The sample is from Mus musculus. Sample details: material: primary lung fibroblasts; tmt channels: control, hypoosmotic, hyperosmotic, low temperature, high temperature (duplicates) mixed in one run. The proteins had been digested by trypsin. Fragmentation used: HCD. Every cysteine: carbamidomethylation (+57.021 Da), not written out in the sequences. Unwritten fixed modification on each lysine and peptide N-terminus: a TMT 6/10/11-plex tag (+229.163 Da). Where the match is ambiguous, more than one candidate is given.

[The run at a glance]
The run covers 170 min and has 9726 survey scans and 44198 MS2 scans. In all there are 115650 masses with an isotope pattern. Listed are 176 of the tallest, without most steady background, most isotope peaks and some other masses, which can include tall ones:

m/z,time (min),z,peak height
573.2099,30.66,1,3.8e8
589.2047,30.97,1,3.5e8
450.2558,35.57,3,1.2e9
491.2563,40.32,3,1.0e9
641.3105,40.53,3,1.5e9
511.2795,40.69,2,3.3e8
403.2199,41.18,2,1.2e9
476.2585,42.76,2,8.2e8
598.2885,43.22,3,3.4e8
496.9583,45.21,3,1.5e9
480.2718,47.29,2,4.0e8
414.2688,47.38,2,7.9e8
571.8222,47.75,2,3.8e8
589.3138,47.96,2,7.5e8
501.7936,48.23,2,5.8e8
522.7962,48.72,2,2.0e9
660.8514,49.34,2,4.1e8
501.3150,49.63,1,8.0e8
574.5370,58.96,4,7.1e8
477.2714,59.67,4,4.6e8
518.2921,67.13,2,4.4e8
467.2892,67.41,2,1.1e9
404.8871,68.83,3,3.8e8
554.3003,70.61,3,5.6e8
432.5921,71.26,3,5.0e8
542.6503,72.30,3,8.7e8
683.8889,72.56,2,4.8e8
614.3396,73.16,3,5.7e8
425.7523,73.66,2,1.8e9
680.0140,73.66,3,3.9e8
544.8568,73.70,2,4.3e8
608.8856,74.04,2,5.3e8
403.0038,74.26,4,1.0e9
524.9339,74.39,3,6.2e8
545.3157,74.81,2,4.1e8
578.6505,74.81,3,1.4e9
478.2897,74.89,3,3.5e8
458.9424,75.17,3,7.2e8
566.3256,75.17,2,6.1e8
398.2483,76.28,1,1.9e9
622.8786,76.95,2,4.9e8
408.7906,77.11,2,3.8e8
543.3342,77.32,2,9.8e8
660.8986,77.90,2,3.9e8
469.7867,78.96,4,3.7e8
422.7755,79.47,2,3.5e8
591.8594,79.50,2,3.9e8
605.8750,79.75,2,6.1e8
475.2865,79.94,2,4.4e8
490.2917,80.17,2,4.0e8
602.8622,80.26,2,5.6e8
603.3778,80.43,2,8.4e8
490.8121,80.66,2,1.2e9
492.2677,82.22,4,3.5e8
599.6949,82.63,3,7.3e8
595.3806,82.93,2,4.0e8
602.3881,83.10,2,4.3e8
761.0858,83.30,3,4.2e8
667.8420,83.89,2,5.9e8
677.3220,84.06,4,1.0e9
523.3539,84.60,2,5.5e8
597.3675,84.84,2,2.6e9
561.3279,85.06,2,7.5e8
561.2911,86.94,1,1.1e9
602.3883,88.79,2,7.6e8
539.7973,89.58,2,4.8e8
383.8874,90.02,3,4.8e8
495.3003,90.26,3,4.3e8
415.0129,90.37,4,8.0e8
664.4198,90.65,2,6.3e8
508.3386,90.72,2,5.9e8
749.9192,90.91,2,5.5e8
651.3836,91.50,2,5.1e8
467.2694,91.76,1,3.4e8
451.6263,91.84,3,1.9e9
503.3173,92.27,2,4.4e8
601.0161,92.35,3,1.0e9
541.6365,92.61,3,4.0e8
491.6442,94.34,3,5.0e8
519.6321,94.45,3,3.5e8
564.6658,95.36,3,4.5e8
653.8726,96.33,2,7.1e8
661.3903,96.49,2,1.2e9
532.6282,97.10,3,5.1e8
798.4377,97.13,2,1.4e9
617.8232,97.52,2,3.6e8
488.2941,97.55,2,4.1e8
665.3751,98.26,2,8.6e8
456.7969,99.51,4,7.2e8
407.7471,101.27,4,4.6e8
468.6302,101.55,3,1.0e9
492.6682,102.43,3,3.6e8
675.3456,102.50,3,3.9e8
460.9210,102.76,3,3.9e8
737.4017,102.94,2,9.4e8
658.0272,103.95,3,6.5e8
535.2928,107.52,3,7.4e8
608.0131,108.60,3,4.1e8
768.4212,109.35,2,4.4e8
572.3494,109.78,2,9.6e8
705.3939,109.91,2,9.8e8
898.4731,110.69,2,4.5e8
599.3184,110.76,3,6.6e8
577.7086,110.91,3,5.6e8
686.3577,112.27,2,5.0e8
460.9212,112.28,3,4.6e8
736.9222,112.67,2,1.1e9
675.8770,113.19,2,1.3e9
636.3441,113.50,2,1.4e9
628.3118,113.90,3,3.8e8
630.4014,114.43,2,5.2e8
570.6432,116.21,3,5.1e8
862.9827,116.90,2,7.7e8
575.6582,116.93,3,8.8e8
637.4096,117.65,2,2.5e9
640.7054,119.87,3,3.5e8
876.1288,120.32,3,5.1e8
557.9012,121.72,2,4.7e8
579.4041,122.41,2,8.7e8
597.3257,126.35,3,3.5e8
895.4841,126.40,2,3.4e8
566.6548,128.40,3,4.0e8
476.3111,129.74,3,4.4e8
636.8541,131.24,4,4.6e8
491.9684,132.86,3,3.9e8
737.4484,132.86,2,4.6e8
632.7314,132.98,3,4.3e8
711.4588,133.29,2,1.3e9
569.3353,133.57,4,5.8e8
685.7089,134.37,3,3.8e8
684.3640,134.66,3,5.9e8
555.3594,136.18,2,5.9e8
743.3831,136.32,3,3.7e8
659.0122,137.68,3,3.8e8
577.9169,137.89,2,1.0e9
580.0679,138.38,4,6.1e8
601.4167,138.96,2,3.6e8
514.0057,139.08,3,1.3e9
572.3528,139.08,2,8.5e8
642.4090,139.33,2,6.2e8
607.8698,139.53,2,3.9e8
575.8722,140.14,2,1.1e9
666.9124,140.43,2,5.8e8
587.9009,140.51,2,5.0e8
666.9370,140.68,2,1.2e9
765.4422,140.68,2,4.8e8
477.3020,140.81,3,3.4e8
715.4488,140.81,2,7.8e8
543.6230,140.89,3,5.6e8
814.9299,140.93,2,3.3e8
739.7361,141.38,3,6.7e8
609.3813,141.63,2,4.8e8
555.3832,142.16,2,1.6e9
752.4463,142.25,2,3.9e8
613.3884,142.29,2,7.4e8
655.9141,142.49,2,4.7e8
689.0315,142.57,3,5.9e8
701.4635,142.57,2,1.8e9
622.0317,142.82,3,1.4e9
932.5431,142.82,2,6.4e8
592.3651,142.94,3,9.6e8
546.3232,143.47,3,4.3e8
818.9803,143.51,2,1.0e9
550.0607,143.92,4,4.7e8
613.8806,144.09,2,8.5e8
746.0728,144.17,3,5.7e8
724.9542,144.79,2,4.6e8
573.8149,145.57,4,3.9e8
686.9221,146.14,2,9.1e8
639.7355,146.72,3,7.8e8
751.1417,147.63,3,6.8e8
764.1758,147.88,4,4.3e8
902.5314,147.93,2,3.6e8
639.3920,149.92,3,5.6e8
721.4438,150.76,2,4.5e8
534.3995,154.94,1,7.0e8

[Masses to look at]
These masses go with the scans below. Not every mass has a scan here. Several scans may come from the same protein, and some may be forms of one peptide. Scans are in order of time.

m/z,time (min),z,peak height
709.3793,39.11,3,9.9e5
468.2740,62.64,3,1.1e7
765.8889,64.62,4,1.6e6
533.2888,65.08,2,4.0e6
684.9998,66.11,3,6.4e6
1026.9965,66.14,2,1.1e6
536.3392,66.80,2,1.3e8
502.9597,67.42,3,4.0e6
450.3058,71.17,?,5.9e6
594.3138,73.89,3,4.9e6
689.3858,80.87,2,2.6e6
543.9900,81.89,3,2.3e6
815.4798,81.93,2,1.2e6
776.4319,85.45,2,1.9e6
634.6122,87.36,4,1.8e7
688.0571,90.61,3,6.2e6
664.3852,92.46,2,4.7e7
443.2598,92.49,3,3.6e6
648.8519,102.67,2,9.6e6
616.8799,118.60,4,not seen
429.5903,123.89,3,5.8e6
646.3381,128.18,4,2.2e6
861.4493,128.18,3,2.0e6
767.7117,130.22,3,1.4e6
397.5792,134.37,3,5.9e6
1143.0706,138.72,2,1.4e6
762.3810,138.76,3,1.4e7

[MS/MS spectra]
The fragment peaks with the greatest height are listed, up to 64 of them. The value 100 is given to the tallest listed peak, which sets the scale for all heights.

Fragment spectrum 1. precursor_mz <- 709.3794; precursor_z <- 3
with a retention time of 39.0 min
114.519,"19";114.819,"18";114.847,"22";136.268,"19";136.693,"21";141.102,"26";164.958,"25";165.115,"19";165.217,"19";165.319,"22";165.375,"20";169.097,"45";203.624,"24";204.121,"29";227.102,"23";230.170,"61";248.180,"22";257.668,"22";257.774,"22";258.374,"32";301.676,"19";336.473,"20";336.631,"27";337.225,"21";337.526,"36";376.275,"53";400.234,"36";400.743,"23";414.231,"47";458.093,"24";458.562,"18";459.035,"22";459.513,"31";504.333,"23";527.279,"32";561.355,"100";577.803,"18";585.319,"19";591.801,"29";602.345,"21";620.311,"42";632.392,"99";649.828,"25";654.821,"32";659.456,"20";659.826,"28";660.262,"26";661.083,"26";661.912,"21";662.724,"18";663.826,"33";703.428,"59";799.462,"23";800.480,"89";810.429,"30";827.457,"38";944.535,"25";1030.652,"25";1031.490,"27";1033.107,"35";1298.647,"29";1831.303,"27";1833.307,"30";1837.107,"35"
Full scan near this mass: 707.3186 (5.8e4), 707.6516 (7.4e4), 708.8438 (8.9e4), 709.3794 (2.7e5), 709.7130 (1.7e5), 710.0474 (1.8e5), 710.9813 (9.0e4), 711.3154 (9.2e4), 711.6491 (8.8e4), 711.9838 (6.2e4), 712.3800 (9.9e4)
Leading candidate: RSEPQPEEGSPAAGQK
Reliability: confident
From: DNA (cytosine-5)-methyltransferase 3A (Dnmt3a, O88508)
Annotation: 141.102 int. PA-CO; 169.097 int. PA; 227.102 int. EP; 230.170 intact tag; 301.676 b3(2+); 376.275 y1; 400.743 y6(2+); 414.231 b5(2+); 504.333 y2; 527.279 b7(2+); 561.355 y3; 585.319 b3-NH3; 591.801 b8(2+); 602.345 b3; 620.311 b9(2+); 632.392 y4; 654.821 b10-H2O(2+); 663.826 b10(2+); 703.428 y5; 799.462 a5; 800.480 y6; 810.429 b5-NH3; 827.457 b5; 944.535 y8

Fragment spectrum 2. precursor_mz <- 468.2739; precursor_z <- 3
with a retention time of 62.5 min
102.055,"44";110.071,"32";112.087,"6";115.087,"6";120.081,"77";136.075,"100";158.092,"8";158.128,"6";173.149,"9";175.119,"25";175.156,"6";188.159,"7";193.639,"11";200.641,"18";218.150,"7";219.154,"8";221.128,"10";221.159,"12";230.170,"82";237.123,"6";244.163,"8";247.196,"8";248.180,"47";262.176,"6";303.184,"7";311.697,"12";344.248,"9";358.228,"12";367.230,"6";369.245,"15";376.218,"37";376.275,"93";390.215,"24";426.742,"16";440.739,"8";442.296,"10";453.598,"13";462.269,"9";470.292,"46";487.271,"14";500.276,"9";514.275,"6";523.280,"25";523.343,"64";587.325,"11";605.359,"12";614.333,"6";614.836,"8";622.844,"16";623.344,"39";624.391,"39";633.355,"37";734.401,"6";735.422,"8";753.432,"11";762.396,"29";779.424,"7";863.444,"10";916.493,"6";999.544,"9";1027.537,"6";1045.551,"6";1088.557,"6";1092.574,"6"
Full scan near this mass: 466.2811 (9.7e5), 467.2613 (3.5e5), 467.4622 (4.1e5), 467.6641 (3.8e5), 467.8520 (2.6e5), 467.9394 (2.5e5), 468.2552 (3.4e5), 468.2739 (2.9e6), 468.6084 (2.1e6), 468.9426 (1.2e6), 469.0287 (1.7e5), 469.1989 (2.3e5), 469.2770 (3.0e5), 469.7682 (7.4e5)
Leading candidate: RTYETFK
Reliability: confident
From: Transcription factor p65 (Rela, Q04207)
Annotation: 102.055 imm E; 112.087 imm R-NH3; 120.081 imm F; 136.075 imm Y; 193.639 b1(2+); 230.170 intact tag; 244.163 b2(2+); 262.176 y2(2+); 376.275 y1; 390.215 b4(2+); 440.739 b5(2+); 462.269 precursor-H2O(3+); 470.292 b2-NH3; 514.275 b6(2+); 523.343 y2; 624.391 y3; 633.355 b3-NH3; 735.422 y4-H2O; 753.432 y4; 762.396 b4-NH3; 779.424 b4; 863.444 b5-NH3; 916.493 y5; 999.544 a6; 1027.537 b6

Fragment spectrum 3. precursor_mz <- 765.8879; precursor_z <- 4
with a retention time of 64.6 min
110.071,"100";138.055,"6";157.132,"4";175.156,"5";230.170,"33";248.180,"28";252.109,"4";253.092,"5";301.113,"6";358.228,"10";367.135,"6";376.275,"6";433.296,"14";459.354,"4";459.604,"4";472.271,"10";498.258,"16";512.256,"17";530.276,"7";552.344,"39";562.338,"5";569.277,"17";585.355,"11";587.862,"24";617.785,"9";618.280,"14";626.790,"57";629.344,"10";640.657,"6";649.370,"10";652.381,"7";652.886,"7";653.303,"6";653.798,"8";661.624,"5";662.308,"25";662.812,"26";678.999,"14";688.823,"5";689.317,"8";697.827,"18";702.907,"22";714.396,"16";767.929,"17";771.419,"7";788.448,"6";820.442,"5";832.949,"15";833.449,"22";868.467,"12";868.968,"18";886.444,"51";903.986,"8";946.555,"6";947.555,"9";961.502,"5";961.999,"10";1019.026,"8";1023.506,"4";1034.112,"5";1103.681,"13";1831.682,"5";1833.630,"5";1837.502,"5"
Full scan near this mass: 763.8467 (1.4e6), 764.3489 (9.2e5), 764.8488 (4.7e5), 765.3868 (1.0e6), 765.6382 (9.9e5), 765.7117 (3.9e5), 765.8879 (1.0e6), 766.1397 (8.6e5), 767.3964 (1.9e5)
Leading candidate: QNLEGDHNDAAMETEAPKSEGK isolated at M+2
Reliability: confident
From: Heat shock 70 kDa protein 4L (Hspa4l, P48722)
Annotation: 110.071 imm H; 230.170 intact tag; 252.109 int. HN; 253.092 int. DH; 301.113 int. NDA; 358.228 b1; 367.135 int. DHN; 376.275 y1; 433.296 y2; 472.271 b2; 512.256 b7(2+); 552.344 y6(2+); 562.338 y3; 569.277 b8(2+); 585.355 b3; 587.862 y7(2+); 617.785 b9-H2O(2+); 618.280 b9-NH3(2+); 626.790 b9(2+); 649.370 y4; 652.381 y8(2+); 652.886 y8(2+) M+1; 653.303 b10-H2O(2+); 653.798 b10-NH3(2+); 662.308 b10(2+); 662.812 b10(2+) M+1; 688.823 b11-H2O(2+); 689.317 b11-NH3(2+); 697.827 b11(2+); 702.907 y9(2+); 714.396 b4; 771.419 b5; 832.949 y11(2+); 833.449 y11(2+) M+1; 868.467 y12(2+); 868.968 y12(2+) M+1; 886.444 b6; 903.986 y13(2+); 961.502 y14(2+); 961.999 y14(2+) M+1; 1023.506 b7; 1103.681 y6

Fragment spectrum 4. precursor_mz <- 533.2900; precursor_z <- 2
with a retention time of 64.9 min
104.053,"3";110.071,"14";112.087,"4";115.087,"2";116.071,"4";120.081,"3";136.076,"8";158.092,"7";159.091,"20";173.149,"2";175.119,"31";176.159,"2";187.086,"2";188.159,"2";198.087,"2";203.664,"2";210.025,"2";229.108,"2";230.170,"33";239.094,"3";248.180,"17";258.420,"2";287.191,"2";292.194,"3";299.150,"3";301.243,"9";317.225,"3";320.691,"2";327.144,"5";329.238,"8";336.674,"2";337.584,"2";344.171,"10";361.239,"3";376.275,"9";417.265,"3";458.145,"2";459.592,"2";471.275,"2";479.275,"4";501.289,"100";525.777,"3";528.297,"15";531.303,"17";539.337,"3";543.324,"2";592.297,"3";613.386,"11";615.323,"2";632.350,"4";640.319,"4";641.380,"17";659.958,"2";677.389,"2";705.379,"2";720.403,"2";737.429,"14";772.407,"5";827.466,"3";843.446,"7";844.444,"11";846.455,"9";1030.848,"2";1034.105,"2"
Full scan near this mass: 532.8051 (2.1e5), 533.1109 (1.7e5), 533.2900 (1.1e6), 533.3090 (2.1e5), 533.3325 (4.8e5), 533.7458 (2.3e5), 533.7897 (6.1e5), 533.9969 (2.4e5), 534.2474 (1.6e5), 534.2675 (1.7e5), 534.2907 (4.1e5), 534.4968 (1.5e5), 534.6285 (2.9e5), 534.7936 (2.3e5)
Leading candidate: GM(ox)TGIWR
Reliability: confident
From: Chloride intracellular channel protein 4 (Clic4, Q9QYB1)
Annotation: 104.053 imm M; 112.087 imm R-NH3; 158.092 y1-NH3; 159.091 imm W; 175.119 y1; 230.170 intact tag; 287.191 b1; 344.171 y2-NH3; 471.275 b3-CH4SO; 501.289 precursor-CH4SO(2+); 528.297 b4-CH4SO; 531.303 y4; 592.297 b4; 615.323 y5-NH3; 632.350 y5; 641.380 b5-CH4SO; 705.379 b5

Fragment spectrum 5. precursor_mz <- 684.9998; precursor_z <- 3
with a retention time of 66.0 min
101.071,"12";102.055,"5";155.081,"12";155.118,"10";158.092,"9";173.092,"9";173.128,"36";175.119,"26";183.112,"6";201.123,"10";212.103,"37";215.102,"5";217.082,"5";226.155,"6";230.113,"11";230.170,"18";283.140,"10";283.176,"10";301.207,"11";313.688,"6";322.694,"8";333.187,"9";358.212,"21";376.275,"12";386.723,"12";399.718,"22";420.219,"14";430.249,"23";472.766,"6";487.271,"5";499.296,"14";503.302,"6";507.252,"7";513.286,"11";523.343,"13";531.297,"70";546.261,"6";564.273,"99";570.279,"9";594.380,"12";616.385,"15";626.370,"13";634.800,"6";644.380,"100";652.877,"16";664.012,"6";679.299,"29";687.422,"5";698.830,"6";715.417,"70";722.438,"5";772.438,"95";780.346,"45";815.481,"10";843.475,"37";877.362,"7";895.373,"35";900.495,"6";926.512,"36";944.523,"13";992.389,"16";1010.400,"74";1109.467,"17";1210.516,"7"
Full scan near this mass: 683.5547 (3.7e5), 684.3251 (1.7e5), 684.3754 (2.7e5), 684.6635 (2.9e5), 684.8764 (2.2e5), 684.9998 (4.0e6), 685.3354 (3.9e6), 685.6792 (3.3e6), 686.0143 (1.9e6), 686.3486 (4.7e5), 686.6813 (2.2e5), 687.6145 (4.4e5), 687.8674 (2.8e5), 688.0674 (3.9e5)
Leading candidate: AETLAGATVDDTDGSSGTR
Reliability: confident
From: FH1/FH2 domain-containing protein 1 (Fhod1, Q6P9Q4)
Annotation: 102.055 imm E; 155.081 int. AT-H2O; 158.092 y1-NH3; 173.092 int. AT; 173.128 int. TV-CO; 175.119 y1; 183.112 int. TV-H2O; 201.123 int. TV; 212.103 int. GAT-H2O; 215.102 int. VD; 217.082 int. DT; 230.113 int. GAT; 230.170 intact tag; 301.207 b1; 333.187 y3; 420.219 y4; 430.249 b2; 503.302 a3; 507.252 y5; 513.286 b3-H2O; 531.297 b3; 546.261 y6-H2O; 564.273 y6; 616.385 a4; 626.370 b4-H2O; 644.380 b4; 679.299 y7; 687.422 a5; 715.417 b5; 772.438 b6; 780.346 y8; 815.481 a7; 843.475 b7; 877.362 y9-H2O; 895.373 y9; 926.512 b8-H2O; 944.523 b8; 992.389 y10-H2O; 1010.400 y10; 1109.467 y11; 1210.516 y12

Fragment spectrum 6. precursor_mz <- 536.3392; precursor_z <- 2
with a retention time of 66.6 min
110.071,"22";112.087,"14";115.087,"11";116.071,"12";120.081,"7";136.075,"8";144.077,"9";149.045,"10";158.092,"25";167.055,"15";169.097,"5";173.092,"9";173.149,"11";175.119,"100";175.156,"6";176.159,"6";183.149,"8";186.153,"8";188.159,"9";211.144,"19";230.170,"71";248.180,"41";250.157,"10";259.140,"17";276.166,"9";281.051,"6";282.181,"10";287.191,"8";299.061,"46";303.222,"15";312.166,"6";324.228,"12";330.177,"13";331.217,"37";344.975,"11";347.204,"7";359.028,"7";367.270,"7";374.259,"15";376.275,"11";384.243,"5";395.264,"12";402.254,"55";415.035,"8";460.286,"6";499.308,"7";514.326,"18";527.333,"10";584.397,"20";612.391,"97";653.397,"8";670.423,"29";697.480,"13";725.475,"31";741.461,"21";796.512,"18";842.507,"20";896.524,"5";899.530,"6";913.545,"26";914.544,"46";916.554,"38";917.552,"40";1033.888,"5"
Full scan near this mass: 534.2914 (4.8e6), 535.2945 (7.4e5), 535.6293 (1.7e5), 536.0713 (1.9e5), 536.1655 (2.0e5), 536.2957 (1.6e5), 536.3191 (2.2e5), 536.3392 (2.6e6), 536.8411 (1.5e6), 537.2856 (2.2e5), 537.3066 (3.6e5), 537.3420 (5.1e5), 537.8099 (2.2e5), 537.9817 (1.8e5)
Leading candidate: TAPLIATR
Reliability: confident
From: Alpha-1-syntrophin (Snta1, Q3UVD6)
Annotation: 112.087 imm R-NH3; 158.092 y1-NH3; 169.097 int. AP; 173.092 int. AT; 175.119 y1; 183.149 int. PL-CO; 211.144 int. PL; 230.170 intact tag; 259.140 y2-NH3; 276.166 y2; 282.181 int. APL; 287.191 y5(2+); 303.222 a1; 324.228 int. PLI; 330.177 y3-NH3; 331.217 b1; 347.204 y3; 374.259 a2; 384.243 b2-H2O; 395.264 int. APLI; 402.254 b2; 460.286 y4; 499.308 b3; 527.333 precursor-H2O(2+); 584.397 a4; 612.391 b4; 653.397 y6-NH3; 670.423 y6; 697.480 a5; 725.475 b5; 741.461 y7; 796.512 b6

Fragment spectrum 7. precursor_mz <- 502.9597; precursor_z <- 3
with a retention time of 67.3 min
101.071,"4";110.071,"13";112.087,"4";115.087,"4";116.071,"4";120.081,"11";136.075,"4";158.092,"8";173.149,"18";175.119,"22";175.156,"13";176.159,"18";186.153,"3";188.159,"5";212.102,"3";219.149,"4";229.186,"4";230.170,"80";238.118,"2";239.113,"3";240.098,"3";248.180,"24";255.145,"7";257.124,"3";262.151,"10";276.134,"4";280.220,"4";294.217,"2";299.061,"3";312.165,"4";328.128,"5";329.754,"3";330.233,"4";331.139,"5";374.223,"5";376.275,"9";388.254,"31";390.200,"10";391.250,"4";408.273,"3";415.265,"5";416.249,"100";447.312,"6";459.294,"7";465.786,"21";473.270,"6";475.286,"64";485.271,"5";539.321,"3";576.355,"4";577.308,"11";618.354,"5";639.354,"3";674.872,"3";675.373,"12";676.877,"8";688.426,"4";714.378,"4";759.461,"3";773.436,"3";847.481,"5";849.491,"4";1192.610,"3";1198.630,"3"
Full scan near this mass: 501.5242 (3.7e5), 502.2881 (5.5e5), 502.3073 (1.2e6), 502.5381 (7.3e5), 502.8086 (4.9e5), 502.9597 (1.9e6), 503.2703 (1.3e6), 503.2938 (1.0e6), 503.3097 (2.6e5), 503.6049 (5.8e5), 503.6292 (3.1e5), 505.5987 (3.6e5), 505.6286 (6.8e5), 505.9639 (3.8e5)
Leading candidate: KVEDFTGPR
Reliability: fairly confident
From: Adipocyte-related X-chromosome expressed sequence 1 (Arxes1, C0HK79)
Annotation: 112.087 imm R-NH3; 120.081 imm F; 158.092 y1-NH3; 175.119 y1; 230.170 intact tag; 255.145 y2-NH3; 294.217 b1(2+); 312.165 y3-NH3; 408.273 b3(2+); 465.786 b4(2+); 539.321 b5(2+); 577.308 y5; 618.354 b7(2+)

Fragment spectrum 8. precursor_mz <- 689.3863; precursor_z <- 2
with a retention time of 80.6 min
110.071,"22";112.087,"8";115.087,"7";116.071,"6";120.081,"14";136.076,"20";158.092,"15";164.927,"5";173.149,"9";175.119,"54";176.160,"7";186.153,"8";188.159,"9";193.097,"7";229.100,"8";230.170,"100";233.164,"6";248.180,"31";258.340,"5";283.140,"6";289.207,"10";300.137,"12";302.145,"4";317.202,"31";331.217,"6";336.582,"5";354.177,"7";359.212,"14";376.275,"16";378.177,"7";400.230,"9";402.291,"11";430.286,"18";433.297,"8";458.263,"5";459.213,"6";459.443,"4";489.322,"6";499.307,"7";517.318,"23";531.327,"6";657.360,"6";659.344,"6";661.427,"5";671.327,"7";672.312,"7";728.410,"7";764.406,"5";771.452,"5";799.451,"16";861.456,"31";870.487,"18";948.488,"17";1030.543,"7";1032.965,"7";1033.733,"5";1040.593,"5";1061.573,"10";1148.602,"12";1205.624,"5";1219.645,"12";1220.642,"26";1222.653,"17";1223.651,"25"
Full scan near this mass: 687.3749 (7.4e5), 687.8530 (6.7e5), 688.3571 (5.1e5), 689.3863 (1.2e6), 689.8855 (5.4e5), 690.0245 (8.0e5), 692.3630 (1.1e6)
Leading candidate: SLSPGGAALGYR
Reliability: confident
From: RNA-binding protein 15 (Rbm15, Q0VBL3)
Annotation: 112.087 imm R-NH3; 136.076 imm Y; 158.092 y1-NH3; 175.119 y1; 230.170 intact tag; 283.140 int. PGGA; 289.207 a1; 317.202 b1; 354.177 int. PGGAA; 378.177 y3-NH3; 402.291 a2; 430.286 b2; 489.322 a3; 499.307 b3-H2O; 517.318 b3; 728.410 b6; 764.406 y8; 771.452 a7; 799.451 b7; 861.456 y9; 870.487 b8; 948.488 y10; 1040.593 b10; 1061.573 y11

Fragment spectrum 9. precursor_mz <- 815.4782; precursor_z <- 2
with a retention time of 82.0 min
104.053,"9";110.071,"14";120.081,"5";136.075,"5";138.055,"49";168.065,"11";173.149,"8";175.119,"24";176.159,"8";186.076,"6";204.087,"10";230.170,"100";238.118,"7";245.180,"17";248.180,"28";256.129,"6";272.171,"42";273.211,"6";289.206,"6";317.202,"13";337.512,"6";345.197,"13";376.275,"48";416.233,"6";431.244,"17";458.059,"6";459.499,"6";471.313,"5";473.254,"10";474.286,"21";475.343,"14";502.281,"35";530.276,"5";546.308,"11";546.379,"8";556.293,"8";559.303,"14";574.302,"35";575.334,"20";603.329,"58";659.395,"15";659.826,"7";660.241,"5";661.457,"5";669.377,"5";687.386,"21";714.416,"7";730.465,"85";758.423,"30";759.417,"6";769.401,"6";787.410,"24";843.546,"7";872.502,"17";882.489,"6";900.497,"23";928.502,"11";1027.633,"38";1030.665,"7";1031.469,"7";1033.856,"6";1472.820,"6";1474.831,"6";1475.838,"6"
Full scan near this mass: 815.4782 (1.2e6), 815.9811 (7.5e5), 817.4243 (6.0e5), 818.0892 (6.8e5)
Leading candidate: SNATPSIPSAVK
Reliability: confident
From: Lipoyl amidotransferase LIPT1, mitochondrial (Lipt1, Q8VCM4)
Annotation: 230.170 intact tag; 238.118 int. PSA-H2O; 256.129 int. PSA; 289.206 a1; 317.202 b1; 376.275 y1; 431.244 b2; 474.286 a3; 475.343 y2; 502.281 b3; 546.379 y3; 575.334 a4; 603.329 b4; 730.465 y5; 759.417 a6; 769.401 b6-H2O; 787.410 b6; 843.546 y6; 872.502 a7; 882.489 b7-H2O; 900.497 b7; 1027.633 y8

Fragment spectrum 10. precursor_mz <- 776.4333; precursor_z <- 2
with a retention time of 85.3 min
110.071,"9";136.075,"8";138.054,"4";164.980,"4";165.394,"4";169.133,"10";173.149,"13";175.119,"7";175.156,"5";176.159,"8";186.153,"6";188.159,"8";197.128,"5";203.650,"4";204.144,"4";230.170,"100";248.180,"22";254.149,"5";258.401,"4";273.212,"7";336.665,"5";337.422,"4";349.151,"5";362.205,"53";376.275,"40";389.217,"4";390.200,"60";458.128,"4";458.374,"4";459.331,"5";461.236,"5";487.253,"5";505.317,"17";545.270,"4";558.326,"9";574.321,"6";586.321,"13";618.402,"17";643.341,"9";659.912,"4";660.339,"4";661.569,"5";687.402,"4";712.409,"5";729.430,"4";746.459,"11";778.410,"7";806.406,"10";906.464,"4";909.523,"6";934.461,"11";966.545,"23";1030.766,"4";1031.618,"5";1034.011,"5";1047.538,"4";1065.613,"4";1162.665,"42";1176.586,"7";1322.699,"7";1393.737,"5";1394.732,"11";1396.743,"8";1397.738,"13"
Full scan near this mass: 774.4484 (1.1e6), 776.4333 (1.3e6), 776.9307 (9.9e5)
Leading candidate: CPVGYQLEK
Reliability: confident
From: Protein HEG homolog 1 (Heg1, E9Q7X6)
Annotation: 136.075 imm Y; 169.133 int. PV-CO; 197.128 int. PV; 230.170 intact tag; 254.149 int. PVG; 349.151 int. GYQ; 362.205 a1; 376.275 y1; 390.200 b1; 487.253 b2; 505.317 y2; 545.270 int. PVGYQ; 558.326 a3; 586.321 b3; 618.402 y3; 643.341 b4; 729.430 y4-NH3; 746.459 y4; 778.410 a5; 806.406 b5; 906.464 a6; 909.523 y5; 934.461 b6; 966.545 y6; 1047.538 b7; 1065.613 y7; 1162.665 y8; 1176.586 b8

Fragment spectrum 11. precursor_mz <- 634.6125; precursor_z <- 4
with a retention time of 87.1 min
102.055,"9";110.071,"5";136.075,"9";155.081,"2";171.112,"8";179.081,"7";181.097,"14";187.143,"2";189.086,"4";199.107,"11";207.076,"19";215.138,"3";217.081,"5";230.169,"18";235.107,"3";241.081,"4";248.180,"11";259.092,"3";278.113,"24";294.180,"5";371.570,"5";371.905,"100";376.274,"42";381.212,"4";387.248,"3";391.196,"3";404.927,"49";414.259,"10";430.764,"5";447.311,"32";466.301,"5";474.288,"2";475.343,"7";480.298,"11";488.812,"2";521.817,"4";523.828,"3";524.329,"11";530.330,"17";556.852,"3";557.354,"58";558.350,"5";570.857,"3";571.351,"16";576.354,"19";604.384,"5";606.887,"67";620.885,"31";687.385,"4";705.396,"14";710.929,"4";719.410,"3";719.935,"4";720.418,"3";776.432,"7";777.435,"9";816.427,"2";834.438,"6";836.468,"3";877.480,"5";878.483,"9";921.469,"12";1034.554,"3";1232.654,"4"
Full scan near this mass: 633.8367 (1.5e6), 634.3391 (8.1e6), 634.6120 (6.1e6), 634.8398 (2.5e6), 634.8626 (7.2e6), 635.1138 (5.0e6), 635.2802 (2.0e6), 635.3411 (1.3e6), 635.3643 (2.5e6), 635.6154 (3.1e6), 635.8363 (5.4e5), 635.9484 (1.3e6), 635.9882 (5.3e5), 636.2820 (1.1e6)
Leading candidate: unassigned

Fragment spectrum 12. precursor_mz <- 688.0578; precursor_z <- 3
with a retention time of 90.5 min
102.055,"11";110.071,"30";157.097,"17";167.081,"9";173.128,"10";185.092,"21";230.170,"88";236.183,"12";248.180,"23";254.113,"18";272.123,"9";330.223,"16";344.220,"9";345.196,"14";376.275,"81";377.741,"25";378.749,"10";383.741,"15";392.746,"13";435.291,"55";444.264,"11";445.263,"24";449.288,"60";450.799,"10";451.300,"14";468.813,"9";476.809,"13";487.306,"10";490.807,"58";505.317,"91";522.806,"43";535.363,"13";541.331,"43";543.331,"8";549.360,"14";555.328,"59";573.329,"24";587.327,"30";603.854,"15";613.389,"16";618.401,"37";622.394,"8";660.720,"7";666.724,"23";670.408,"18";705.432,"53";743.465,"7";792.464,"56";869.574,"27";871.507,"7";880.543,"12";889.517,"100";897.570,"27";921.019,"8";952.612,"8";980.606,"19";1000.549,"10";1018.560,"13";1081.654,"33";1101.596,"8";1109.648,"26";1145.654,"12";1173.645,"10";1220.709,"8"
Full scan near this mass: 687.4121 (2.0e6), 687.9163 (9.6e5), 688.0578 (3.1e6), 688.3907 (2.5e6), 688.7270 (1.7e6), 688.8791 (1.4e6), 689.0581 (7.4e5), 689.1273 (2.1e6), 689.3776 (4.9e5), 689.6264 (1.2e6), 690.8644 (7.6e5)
Leading candidate: RITSPLM(ox)EPSSIEK
Reliability: confident
From: Proteasome subunit alpha type-5 (Psma5, Q9Z2U1)
Annotation: 102.055 imm E; 157.097 int. SP-CO; 167.081 int. SP-H2O; 185.092 int. SP; 230.170 intact tag; 254.113 int. PSS-H2O; 272.123 int. PSS; 344.220 b4(2+); 376.275 y1; 383.741 b5-H2O(2+); 392.746 b5(2+); 445.263 y6(2+); 449.288 b6(2+); 487.306 y2-H2O; 505.317 y2; 522.806 b7(2+); 587.327 b8(2+); 618.401 y3; 666.724 precursor-CH4SO(3+); 670.408 b4-NH3; 705.432 y4; 792.464 y5; 869.574 a6; 871.507 y6-H2O; 880.543 b6-NH3; 889.517 y6; 897.570 b6; 980.606 b7-CH4SO; 1000.549 y7-H2O; 1018.560 y7; 1101.596 y8-CH4SO; 1109.648 b8-CH4SO; 1145.654 a8; 1173.645 b8

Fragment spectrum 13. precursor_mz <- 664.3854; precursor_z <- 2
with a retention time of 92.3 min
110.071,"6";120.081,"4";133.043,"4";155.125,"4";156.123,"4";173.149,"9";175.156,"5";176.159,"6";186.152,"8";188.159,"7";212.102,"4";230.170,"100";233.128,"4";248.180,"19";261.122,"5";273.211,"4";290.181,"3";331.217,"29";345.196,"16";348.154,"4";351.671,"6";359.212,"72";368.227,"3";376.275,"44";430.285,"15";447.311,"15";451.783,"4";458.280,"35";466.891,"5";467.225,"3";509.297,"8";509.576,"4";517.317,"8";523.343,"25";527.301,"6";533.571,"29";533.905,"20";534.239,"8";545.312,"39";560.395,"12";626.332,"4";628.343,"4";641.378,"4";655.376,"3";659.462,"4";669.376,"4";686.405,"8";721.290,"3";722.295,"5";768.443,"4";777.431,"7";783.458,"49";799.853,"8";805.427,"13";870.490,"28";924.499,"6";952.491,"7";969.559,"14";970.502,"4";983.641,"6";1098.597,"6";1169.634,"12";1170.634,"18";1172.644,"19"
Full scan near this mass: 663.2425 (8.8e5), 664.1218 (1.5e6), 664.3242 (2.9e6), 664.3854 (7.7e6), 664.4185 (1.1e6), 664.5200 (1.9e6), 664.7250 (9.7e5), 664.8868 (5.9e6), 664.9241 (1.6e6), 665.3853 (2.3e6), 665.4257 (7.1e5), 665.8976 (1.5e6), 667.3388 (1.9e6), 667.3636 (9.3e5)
Leading candidate: EVSPYFK
Reliability: confident
From: Alpha-1-syntrophin (Snta1, Q3UVD6)
Annotation: 120.081 imm F; 230.170 intact tag; 233.128 int. PY-CO; 261.122 int. PY; 331.217 a1; 348.154 int. SPY; 359.212 b1; 376.275 y1; 430.285 a2; 458.280 b2; 517.317 a3; 523.343 y2; 527.301 b3-H2O; 545.312 b3; 655.376 precursor-H2O(2+); 669.376 y3-NH3; 686.405 y3; 777.431 a5; 783.458 y4; 805.427 b5; 870.490 y5; 924.499 a6; 952.491 b6; 969.559 y6
Further peaks fit a co-eluting peptide: DPNIVIAK (2+, m/z 664.42): 447.311 y2; 560.395 y3; 659.462 y4; 768.443 b5; 983.641 y7

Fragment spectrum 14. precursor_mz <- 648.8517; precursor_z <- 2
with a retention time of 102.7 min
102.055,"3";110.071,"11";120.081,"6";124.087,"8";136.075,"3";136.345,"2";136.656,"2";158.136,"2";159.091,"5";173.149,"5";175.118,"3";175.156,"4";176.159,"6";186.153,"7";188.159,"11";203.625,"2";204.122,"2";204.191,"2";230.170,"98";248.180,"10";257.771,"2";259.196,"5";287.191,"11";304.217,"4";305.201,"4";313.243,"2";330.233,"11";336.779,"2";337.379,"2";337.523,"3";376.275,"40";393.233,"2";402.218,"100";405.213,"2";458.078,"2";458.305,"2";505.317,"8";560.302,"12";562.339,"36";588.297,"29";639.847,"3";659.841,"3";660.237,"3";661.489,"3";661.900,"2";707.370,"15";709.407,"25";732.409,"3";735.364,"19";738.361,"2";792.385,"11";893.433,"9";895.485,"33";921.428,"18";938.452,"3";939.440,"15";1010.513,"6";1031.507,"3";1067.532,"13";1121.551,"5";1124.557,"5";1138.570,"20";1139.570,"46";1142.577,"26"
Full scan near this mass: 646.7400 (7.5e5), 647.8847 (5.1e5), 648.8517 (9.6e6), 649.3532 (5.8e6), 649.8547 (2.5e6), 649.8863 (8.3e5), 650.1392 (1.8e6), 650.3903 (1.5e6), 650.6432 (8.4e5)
Leading candidate: GDWFGEK
Reliability: confident
From: cGMP-dependent protein kinase 1 (Prkg1, P0C605)
Annotation: 102.055 imm E; 120.081 imm F; 159.091 imm W; 230.170 intact tag; 259.196 a1; 287.191 b1; 376.275 y1; 402.218 b2; 505.317 y2; 560.302 a3; 562.339 y3; 588.297 b3; 639.847 precursor-H2O(2+); 707.370 a4; 709.407 y4; 735.364 b4; 792.385 b5; 893.433 a6; 895.485 y5; 921.428 b6; 1010.513 y6

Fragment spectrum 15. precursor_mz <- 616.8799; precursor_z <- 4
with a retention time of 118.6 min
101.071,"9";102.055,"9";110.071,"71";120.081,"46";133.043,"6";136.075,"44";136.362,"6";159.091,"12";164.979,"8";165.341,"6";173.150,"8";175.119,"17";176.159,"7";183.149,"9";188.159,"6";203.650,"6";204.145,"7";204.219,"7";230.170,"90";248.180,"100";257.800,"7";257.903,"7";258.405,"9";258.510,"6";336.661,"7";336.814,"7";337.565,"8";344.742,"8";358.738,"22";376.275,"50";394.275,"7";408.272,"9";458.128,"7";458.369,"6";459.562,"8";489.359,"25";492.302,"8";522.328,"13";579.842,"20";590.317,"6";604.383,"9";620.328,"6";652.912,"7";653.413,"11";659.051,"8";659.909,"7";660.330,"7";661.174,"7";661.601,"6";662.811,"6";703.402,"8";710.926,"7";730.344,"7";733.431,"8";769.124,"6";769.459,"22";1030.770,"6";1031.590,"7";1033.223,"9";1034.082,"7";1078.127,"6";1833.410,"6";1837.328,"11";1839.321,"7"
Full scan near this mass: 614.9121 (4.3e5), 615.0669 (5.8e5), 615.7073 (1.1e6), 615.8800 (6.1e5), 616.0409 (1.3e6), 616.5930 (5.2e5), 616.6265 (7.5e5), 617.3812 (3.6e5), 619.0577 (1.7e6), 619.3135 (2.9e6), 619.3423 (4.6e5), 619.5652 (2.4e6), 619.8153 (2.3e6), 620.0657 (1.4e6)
Leading candidate: KEVLDDLTKEDLK isolated at M+2
Reliability: confident
From: E3 ubiquitin-protein ligase listerin (Ltn1, Q6A009)
Annotation: 102.055 imm E; 230.170 intact tag; 358.738 b2(2+); 376.275 y1; 408.272 b3(2+); 489.359 y2; 522.328 b5(2+); 579.842 b6(2+); 604.383 y3; 652.912 y7(2+); 653.413 y7(2+) M+1; 733.431 y4

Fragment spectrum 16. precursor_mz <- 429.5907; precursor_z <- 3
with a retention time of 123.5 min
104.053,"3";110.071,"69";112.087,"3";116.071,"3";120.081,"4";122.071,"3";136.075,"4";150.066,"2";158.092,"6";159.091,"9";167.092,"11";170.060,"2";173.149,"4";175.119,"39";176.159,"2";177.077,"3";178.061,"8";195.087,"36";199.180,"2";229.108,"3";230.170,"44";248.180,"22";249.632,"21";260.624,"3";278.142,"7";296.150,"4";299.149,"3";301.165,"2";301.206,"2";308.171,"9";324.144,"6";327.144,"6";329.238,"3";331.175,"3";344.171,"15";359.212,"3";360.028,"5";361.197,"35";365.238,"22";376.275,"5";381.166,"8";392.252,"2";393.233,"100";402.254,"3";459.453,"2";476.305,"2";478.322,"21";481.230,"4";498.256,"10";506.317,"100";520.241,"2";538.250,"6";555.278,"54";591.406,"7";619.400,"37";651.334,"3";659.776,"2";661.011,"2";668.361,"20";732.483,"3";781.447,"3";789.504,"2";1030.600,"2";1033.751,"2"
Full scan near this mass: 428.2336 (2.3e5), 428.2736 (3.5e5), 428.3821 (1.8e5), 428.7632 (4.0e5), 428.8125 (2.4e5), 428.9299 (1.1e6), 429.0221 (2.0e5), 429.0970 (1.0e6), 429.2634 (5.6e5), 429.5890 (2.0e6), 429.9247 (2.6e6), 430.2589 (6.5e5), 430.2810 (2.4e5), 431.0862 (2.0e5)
Leading candidate: YLLLGHWR
Reliability: confident
From: Matrix metalloproteinase-19 (Mmp19, Q9JHI0)
Annotation: 110.071 imm H; 112.087 imm R-NH3; 136.075 imm Y; 158.092 y1-NH3; 159.091 imm W; 167.092 int. GH-CO; 175.119 y1; 195.087 int. GH; 230.170 intact tag; 249.632 y3(2+); 278.142 y4(2+); 296.150 int. HW-CO; 308.171 int. LGH; 324.144 int. HW; 344.171 y2-NH3; 361.197 y2; 365.238 a1; 381.166 int. GHW; 393.233 b1; 478.322 a2; 481.230 y3-NH3; 498.256 y3; 506.317 b2; 538.250 y4-NH3; 555.278 y4; 591.406 a3; 619.400 b3; 651.334 y5-NH3; 668.361 y5; 732.483 b4; 781.447 y6; 789.504 b5

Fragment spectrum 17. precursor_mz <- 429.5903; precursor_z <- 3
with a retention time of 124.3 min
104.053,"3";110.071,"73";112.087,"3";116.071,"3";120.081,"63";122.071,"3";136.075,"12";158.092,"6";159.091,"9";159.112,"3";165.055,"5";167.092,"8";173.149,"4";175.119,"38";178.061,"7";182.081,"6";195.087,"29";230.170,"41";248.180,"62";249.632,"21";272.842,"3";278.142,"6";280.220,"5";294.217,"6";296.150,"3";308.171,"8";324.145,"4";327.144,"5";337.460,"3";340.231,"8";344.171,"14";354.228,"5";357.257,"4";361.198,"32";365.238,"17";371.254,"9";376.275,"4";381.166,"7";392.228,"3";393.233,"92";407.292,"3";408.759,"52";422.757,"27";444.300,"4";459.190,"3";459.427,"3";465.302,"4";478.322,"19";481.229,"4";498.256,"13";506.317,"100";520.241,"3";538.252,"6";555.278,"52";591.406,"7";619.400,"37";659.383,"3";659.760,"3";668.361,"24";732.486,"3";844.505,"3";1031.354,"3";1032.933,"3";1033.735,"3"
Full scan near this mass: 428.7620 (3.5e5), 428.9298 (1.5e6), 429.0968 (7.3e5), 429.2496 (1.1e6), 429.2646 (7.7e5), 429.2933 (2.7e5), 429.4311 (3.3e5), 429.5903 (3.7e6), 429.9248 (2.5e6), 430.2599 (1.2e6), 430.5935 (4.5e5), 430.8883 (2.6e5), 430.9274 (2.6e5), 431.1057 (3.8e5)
The same precursor as scan 16. The peaks in common include scan 16's b4, y1, y2, y3, y3(2+), y4, y4(2+) and y5.
Leading candidate: YLLLGHWR
Reliability: confident
From: Matrix metalloproteinase-19 (Mmp19, Q9JHI0)
Annotation: 110.071 imm H; 112.087 imm R-NH3; 136.075 imm Y; 158.092 y1-NH3; 159.091 imm W; 167.092 int. GH-CO; 175.119 y1; 195.087 int. GH; 230.170 intact tag; 249.632 y3(2+); 278.142 y4(2+); 296.150 int. HW-CO; 308.171 int. LGH; 324.145 int. HW; 344.171 y2-NH3; 361.198 y2; 365.238 a1; 381.166 int. GHW; 393.233 b1; 478.322 a2; 481.229 y3-NH3; 498.256 y3; 506.317 b2; 538.252 y4-NH3; 555.278 y4; 591.406 a3; 619.400 b3; 668.361 y5; 732.486 b4

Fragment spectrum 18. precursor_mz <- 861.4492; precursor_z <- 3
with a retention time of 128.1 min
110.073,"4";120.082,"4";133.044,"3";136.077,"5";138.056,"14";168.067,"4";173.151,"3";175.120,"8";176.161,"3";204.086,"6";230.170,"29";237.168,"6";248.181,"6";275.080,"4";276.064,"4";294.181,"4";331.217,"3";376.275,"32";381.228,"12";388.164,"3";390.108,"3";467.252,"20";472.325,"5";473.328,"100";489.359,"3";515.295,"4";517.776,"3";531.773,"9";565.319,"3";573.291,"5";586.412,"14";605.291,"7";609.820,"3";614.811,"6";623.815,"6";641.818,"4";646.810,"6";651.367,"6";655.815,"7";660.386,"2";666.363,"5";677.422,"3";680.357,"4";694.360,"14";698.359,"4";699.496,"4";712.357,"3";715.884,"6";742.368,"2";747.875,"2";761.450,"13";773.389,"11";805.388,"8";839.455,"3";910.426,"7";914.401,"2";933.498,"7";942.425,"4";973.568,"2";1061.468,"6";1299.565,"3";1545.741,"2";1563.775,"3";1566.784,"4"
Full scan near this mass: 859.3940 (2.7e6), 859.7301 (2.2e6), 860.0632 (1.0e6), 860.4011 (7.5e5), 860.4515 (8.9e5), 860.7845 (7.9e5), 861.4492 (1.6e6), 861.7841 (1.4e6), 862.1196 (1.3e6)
Leading candidate: RFLDGDEM(ox)TLADCNLLPK
Reliability: confident
From: Chloride intracellular channel protein 4 (Clic4, Q9QYB1)
Annotation: 120.082 imm F; 133.044 imm C(cam); 230.170 intact tag; 237.168 y2(2+); 275.080 int. CN; 276.064 int. DC; 376.275 y1; 381.228 b4(2+); 388.164 int. CNL; 390.108 int. DCN; 467.252 b6(2+); 473.328 y2; 531.773 b7(2+); 586.412 y3; 605.291 b8(2+); 646.810 b9-H2O(2+); 655.815 b9(2+); 699.496 y4; 712.357 b10(2+); 747.875 b11(2+); 761.450 b4; 805.388 b12(2+); 933.498 b6; 942.425 b14(2+); 973.568 y6

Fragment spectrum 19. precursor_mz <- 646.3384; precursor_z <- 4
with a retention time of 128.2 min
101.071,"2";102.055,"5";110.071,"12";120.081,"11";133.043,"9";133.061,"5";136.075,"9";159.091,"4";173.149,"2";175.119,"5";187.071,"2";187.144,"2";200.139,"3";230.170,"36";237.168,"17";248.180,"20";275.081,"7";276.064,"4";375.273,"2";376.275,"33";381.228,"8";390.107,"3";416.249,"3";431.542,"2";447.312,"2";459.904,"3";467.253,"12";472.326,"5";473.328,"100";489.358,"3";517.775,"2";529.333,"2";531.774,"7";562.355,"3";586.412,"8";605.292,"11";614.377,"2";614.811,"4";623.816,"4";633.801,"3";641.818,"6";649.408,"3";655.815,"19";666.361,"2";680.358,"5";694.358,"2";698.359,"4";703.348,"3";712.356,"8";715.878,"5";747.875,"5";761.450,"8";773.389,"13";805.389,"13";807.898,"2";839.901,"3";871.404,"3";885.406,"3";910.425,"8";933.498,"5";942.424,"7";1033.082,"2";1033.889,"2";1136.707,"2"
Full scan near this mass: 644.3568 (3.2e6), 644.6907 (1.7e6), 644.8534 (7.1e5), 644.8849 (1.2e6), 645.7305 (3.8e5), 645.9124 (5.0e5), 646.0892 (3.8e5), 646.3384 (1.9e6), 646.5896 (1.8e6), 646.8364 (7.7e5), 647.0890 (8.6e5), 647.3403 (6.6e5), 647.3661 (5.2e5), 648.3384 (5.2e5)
The same neutral mass as scan 18, in a different charge state and at about the same time. Recurring here: scan 18's b10(2+), b11(2+), b12(2+), b14(2+), y1, y2, y2(2+) and y3.
Leading candidate: RFLDGDEM(ox)TLADCNLLPK
Reliability: confident
From: Chloride intracellular channel protein 4 (Clic4, Q9QYB1)
Annotation: 102.055 imm E; 120.081 imm F; 133.043 imm C(cam); 187.071 int. AD; 230.170 intact tag; 237.168 y2(2+); 275.081 int. CN; 276.064 int. DC; 376.275 y1; 381.228 b4(2+); 390.107 int. DCN; 467.253 b6(2+); 473.328 y2; 531.774 b7(2+); 586.412 y3; 605.292 b8(2+); 655.815 b9(2+); 703.348 b10-H2O(2+); 712.356 b10(2+); 747.875 b11(2+); 761.450 b4; 805.389 b12(2+); 885.406 b13(2+); 933.498 b6; 942.424 b14(2+)

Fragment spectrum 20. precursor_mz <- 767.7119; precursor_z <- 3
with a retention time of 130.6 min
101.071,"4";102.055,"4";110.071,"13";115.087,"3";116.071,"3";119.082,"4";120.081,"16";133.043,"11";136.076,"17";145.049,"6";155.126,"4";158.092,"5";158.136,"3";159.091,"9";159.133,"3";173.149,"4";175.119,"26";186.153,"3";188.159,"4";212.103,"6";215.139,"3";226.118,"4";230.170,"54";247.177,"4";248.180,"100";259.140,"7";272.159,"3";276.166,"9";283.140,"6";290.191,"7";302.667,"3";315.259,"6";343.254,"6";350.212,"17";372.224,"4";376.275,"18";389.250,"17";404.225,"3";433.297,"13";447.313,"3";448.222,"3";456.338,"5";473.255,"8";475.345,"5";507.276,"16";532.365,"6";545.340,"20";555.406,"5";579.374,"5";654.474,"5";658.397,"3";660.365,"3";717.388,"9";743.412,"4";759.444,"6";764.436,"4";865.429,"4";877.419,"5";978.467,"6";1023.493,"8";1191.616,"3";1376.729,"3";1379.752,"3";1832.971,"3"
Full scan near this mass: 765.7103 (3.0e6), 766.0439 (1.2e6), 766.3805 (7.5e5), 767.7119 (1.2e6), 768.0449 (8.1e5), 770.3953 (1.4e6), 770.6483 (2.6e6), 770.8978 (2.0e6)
Leading candidate: ALAEEWGCPFM(ox)ETSAK
Reliability: fairly confident
From: Ras-related protein Rap-2a (Rap2a, Q80ZJ1)
Annotation: 102.055 imm E; 120.081 imm F; 133.043 imm C(cam); 159.091 imm W; 230.170 intact tag; 376.275 y1; 447.313 y2; 743.412 b5; 764.436 y5

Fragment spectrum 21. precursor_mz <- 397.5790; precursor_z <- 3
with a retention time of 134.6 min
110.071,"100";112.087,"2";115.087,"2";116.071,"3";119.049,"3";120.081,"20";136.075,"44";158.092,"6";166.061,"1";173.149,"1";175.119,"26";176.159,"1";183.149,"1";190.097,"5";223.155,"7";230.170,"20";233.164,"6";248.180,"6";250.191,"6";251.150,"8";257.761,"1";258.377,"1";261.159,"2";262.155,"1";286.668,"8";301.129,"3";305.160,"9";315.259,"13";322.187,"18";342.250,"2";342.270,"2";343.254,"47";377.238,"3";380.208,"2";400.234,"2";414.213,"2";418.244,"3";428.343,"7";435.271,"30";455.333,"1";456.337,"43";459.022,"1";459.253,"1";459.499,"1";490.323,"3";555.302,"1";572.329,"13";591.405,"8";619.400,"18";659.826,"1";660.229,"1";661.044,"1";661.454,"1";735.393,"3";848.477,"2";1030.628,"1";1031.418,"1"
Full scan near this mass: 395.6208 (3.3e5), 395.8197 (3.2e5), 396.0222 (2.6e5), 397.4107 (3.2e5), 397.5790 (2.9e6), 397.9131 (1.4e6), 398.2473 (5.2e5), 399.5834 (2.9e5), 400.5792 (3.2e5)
Leading candidate: LLYHLFR
Reliability: confident
From: E3 ubiquitin-protein ligase listerin (Ltn1, Q6A009)
Annotation: 110.071 imm H; 112.087 imm R-NH3; 120.081 imm F; 136.075 imm Y; 158.092 y1-NH3; 175.119 y1; 223.155 int. HL-CO; 230.170 intact tag; 233.164 int. LF-CO; 251.150 int. HL; 261.159 int. LF; 286.668 y4(2+); 301.129 int. YH; 305.160 y2-NH3; 315.259 a1; 322.187 y2; 343.254 b1; 414.213 int. LYH; 418.244 y3-NH3; 428.343 a2; 435.271 y3; 456.337 b2; 555.302 y4-NH3; 572.329 y4; 591.405 a3; 619.400 b3; 735.393 y5; 848.477 y6

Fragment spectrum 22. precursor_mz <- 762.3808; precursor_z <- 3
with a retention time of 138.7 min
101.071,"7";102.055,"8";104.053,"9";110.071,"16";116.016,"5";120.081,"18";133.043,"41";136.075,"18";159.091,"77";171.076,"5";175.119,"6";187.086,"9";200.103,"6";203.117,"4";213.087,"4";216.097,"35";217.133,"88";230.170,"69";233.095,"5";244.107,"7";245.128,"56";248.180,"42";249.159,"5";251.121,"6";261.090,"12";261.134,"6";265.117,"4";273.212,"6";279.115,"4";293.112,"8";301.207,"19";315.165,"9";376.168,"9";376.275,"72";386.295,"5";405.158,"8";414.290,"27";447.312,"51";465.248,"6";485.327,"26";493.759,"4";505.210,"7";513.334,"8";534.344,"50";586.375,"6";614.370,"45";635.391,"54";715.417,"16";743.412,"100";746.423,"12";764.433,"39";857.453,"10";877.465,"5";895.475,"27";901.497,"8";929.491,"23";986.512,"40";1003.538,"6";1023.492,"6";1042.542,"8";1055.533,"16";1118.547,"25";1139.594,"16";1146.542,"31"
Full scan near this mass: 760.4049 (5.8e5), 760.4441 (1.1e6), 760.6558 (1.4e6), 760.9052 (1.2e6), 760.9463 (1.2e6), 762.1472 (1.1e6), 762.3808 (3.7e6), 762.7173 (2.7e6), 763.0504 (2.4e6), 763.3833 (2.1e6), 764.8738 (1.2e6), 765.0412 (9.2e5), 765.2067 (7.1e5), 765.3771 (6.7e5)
Relative to scan 20, the neutral mass is about 15.99 Da lighter. Recurring here: that scan's b5, y1, y2 and y5.
Leading candidate: ALAEEWGCPFMETSAK
Reliability: confident
From: Ras-related protein Rap-2a (Rap2a, Q80ZJ1)
Annotation: 102.055 imm E; 104.053 imm M; 120.081 imm F; 133.043 imm C(cam); 159.091 imm W; 217.133 int. PF-CO; 230.170 intact tag; 233.095 int. ME-CO; 244.107 int. WG; 245.128 int. PF; 251.121 int. FM-CO; 261.090 int. ME; 273.212 a1; 279.115 int. FM; 301.207 b1; 376.168 int. PFM; 376.275 y1; 386.295 a2; 405.158 int. CPF; 414.290 b2; 447.312 y2; 485.327 b3; 505.210 int. PFME; 534.344 y3; 586.375 a4; 614.370 b4; 635.391 y4; 715.417 a5; 743.412 b5; 746.423 y5-H2O; 764.433 y5; 877.465 y6-H2O; 895.475 y6; 901.497 a6; 929.491 b6; 986.512 b7; 1042.542 y7; 1118.547 a8; 1139.594 y8; 1146.542 b8

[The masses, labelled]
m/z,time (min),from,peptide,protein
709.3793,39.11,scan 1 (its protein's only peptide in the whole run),RSEPQPEEGSPAAGQK,Dnmt3a (rests on one peptide)
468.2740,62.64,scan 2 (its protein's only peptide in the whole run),RTYETFK,Rela (rests on one peptide)
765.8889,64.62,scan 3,QNLEGDHNDAAMETEAPKSEGK isolated at M+2,Hspa4l
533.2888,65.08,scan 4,GM(ox)TGIWR,Clic4
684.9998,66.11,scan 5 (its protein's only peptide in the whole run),AETLAGATVDDTDGSSGTR,Fhod1 (rests on one peptide)
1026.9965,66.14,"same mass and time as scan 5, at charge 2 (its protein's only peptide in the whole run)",AETLAGATVDDTDGSSGTR,Fhod1 (rests on one peptide)
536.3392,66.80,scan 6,TAPLIATR,Snta1
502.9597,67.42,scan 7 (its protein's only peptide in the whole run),KVEDFTGPR,Arxes1 (rests on one peptide)
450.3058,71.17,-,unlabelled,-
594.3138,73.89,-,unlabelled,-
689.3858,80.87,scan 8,SLSPGGAALGYR,Rbm15
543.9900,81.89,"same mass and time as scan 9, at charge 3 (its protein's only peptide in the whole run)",SNATPSIPSAVK,Lipt1 (rests on one peptide)
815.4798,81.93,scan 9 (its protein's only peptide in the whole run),SNATPSIPSAVK,Lipt1 (rests on one peptide)
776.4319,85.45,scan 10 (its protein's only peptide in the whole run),CPVGYQLEK,Heg1 (rests on one peptide)
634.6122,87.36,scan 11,unlabelled,-
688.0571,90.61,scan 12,RITSPLM(ox)EPSSIEK,Psma5
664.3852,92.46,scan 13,EVSPYFK,Snta1
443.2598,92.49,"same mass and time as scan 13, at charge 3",EVSPYFK,Snta1
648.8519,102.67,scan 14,GDWFGEK,Prkg1
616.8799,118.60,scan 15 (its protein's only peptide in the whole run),KEVLDDLTKEDLK isolated at M+2,Ltn1 (rests on one peptide)
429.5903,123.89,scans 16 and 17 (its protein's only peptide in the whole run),YLLLGHWR,Mmp19 (rests on one peptide)
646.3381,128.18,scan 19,RFLDGDEM(ox)TLADCNLLPK,Clic4
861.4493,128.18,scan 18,RFLDGDEM(ox)TLADCNLLPK,Clic4
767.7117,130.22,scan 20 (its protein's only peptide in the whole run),ALAEEWGCPFM(ox)ETSAK,Rap2a (rests on one peptide)
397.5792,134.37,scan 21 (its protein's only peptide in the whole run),LLYHLFR,Ltn1 (rests on one peptide)
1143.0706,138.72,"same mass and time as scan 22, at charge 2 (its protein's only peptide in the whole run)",ALAEEWGCPFMETSAK,Rap2a (rests on one peptide)
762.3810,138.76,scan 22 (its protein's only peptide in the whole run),ALAEEWGCPFMETSAK,Rap2a (rests on one peptide)

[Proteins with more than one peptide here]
- Scans 4, 18 and 19: 2 peptides of Chloride intracellular channel protein 4 (Clic4, Q9QYB1). These scans cover residues 177-194 and 213-219 of its 253 residues.
- Scans 6 and 13: 2 peptides of Alpha-1-syntrophin (Snta1, Q3UVD6). These scans cover residues 165-171 and 334-341 of its 499 residues.
- Scans 15 and 21: 2 peptides of E3 ubiquitin-protein ligase listerin (Ltn1, Q6A009). These scans cover residues 699-711 and 1513-1519 of its 1767 residues.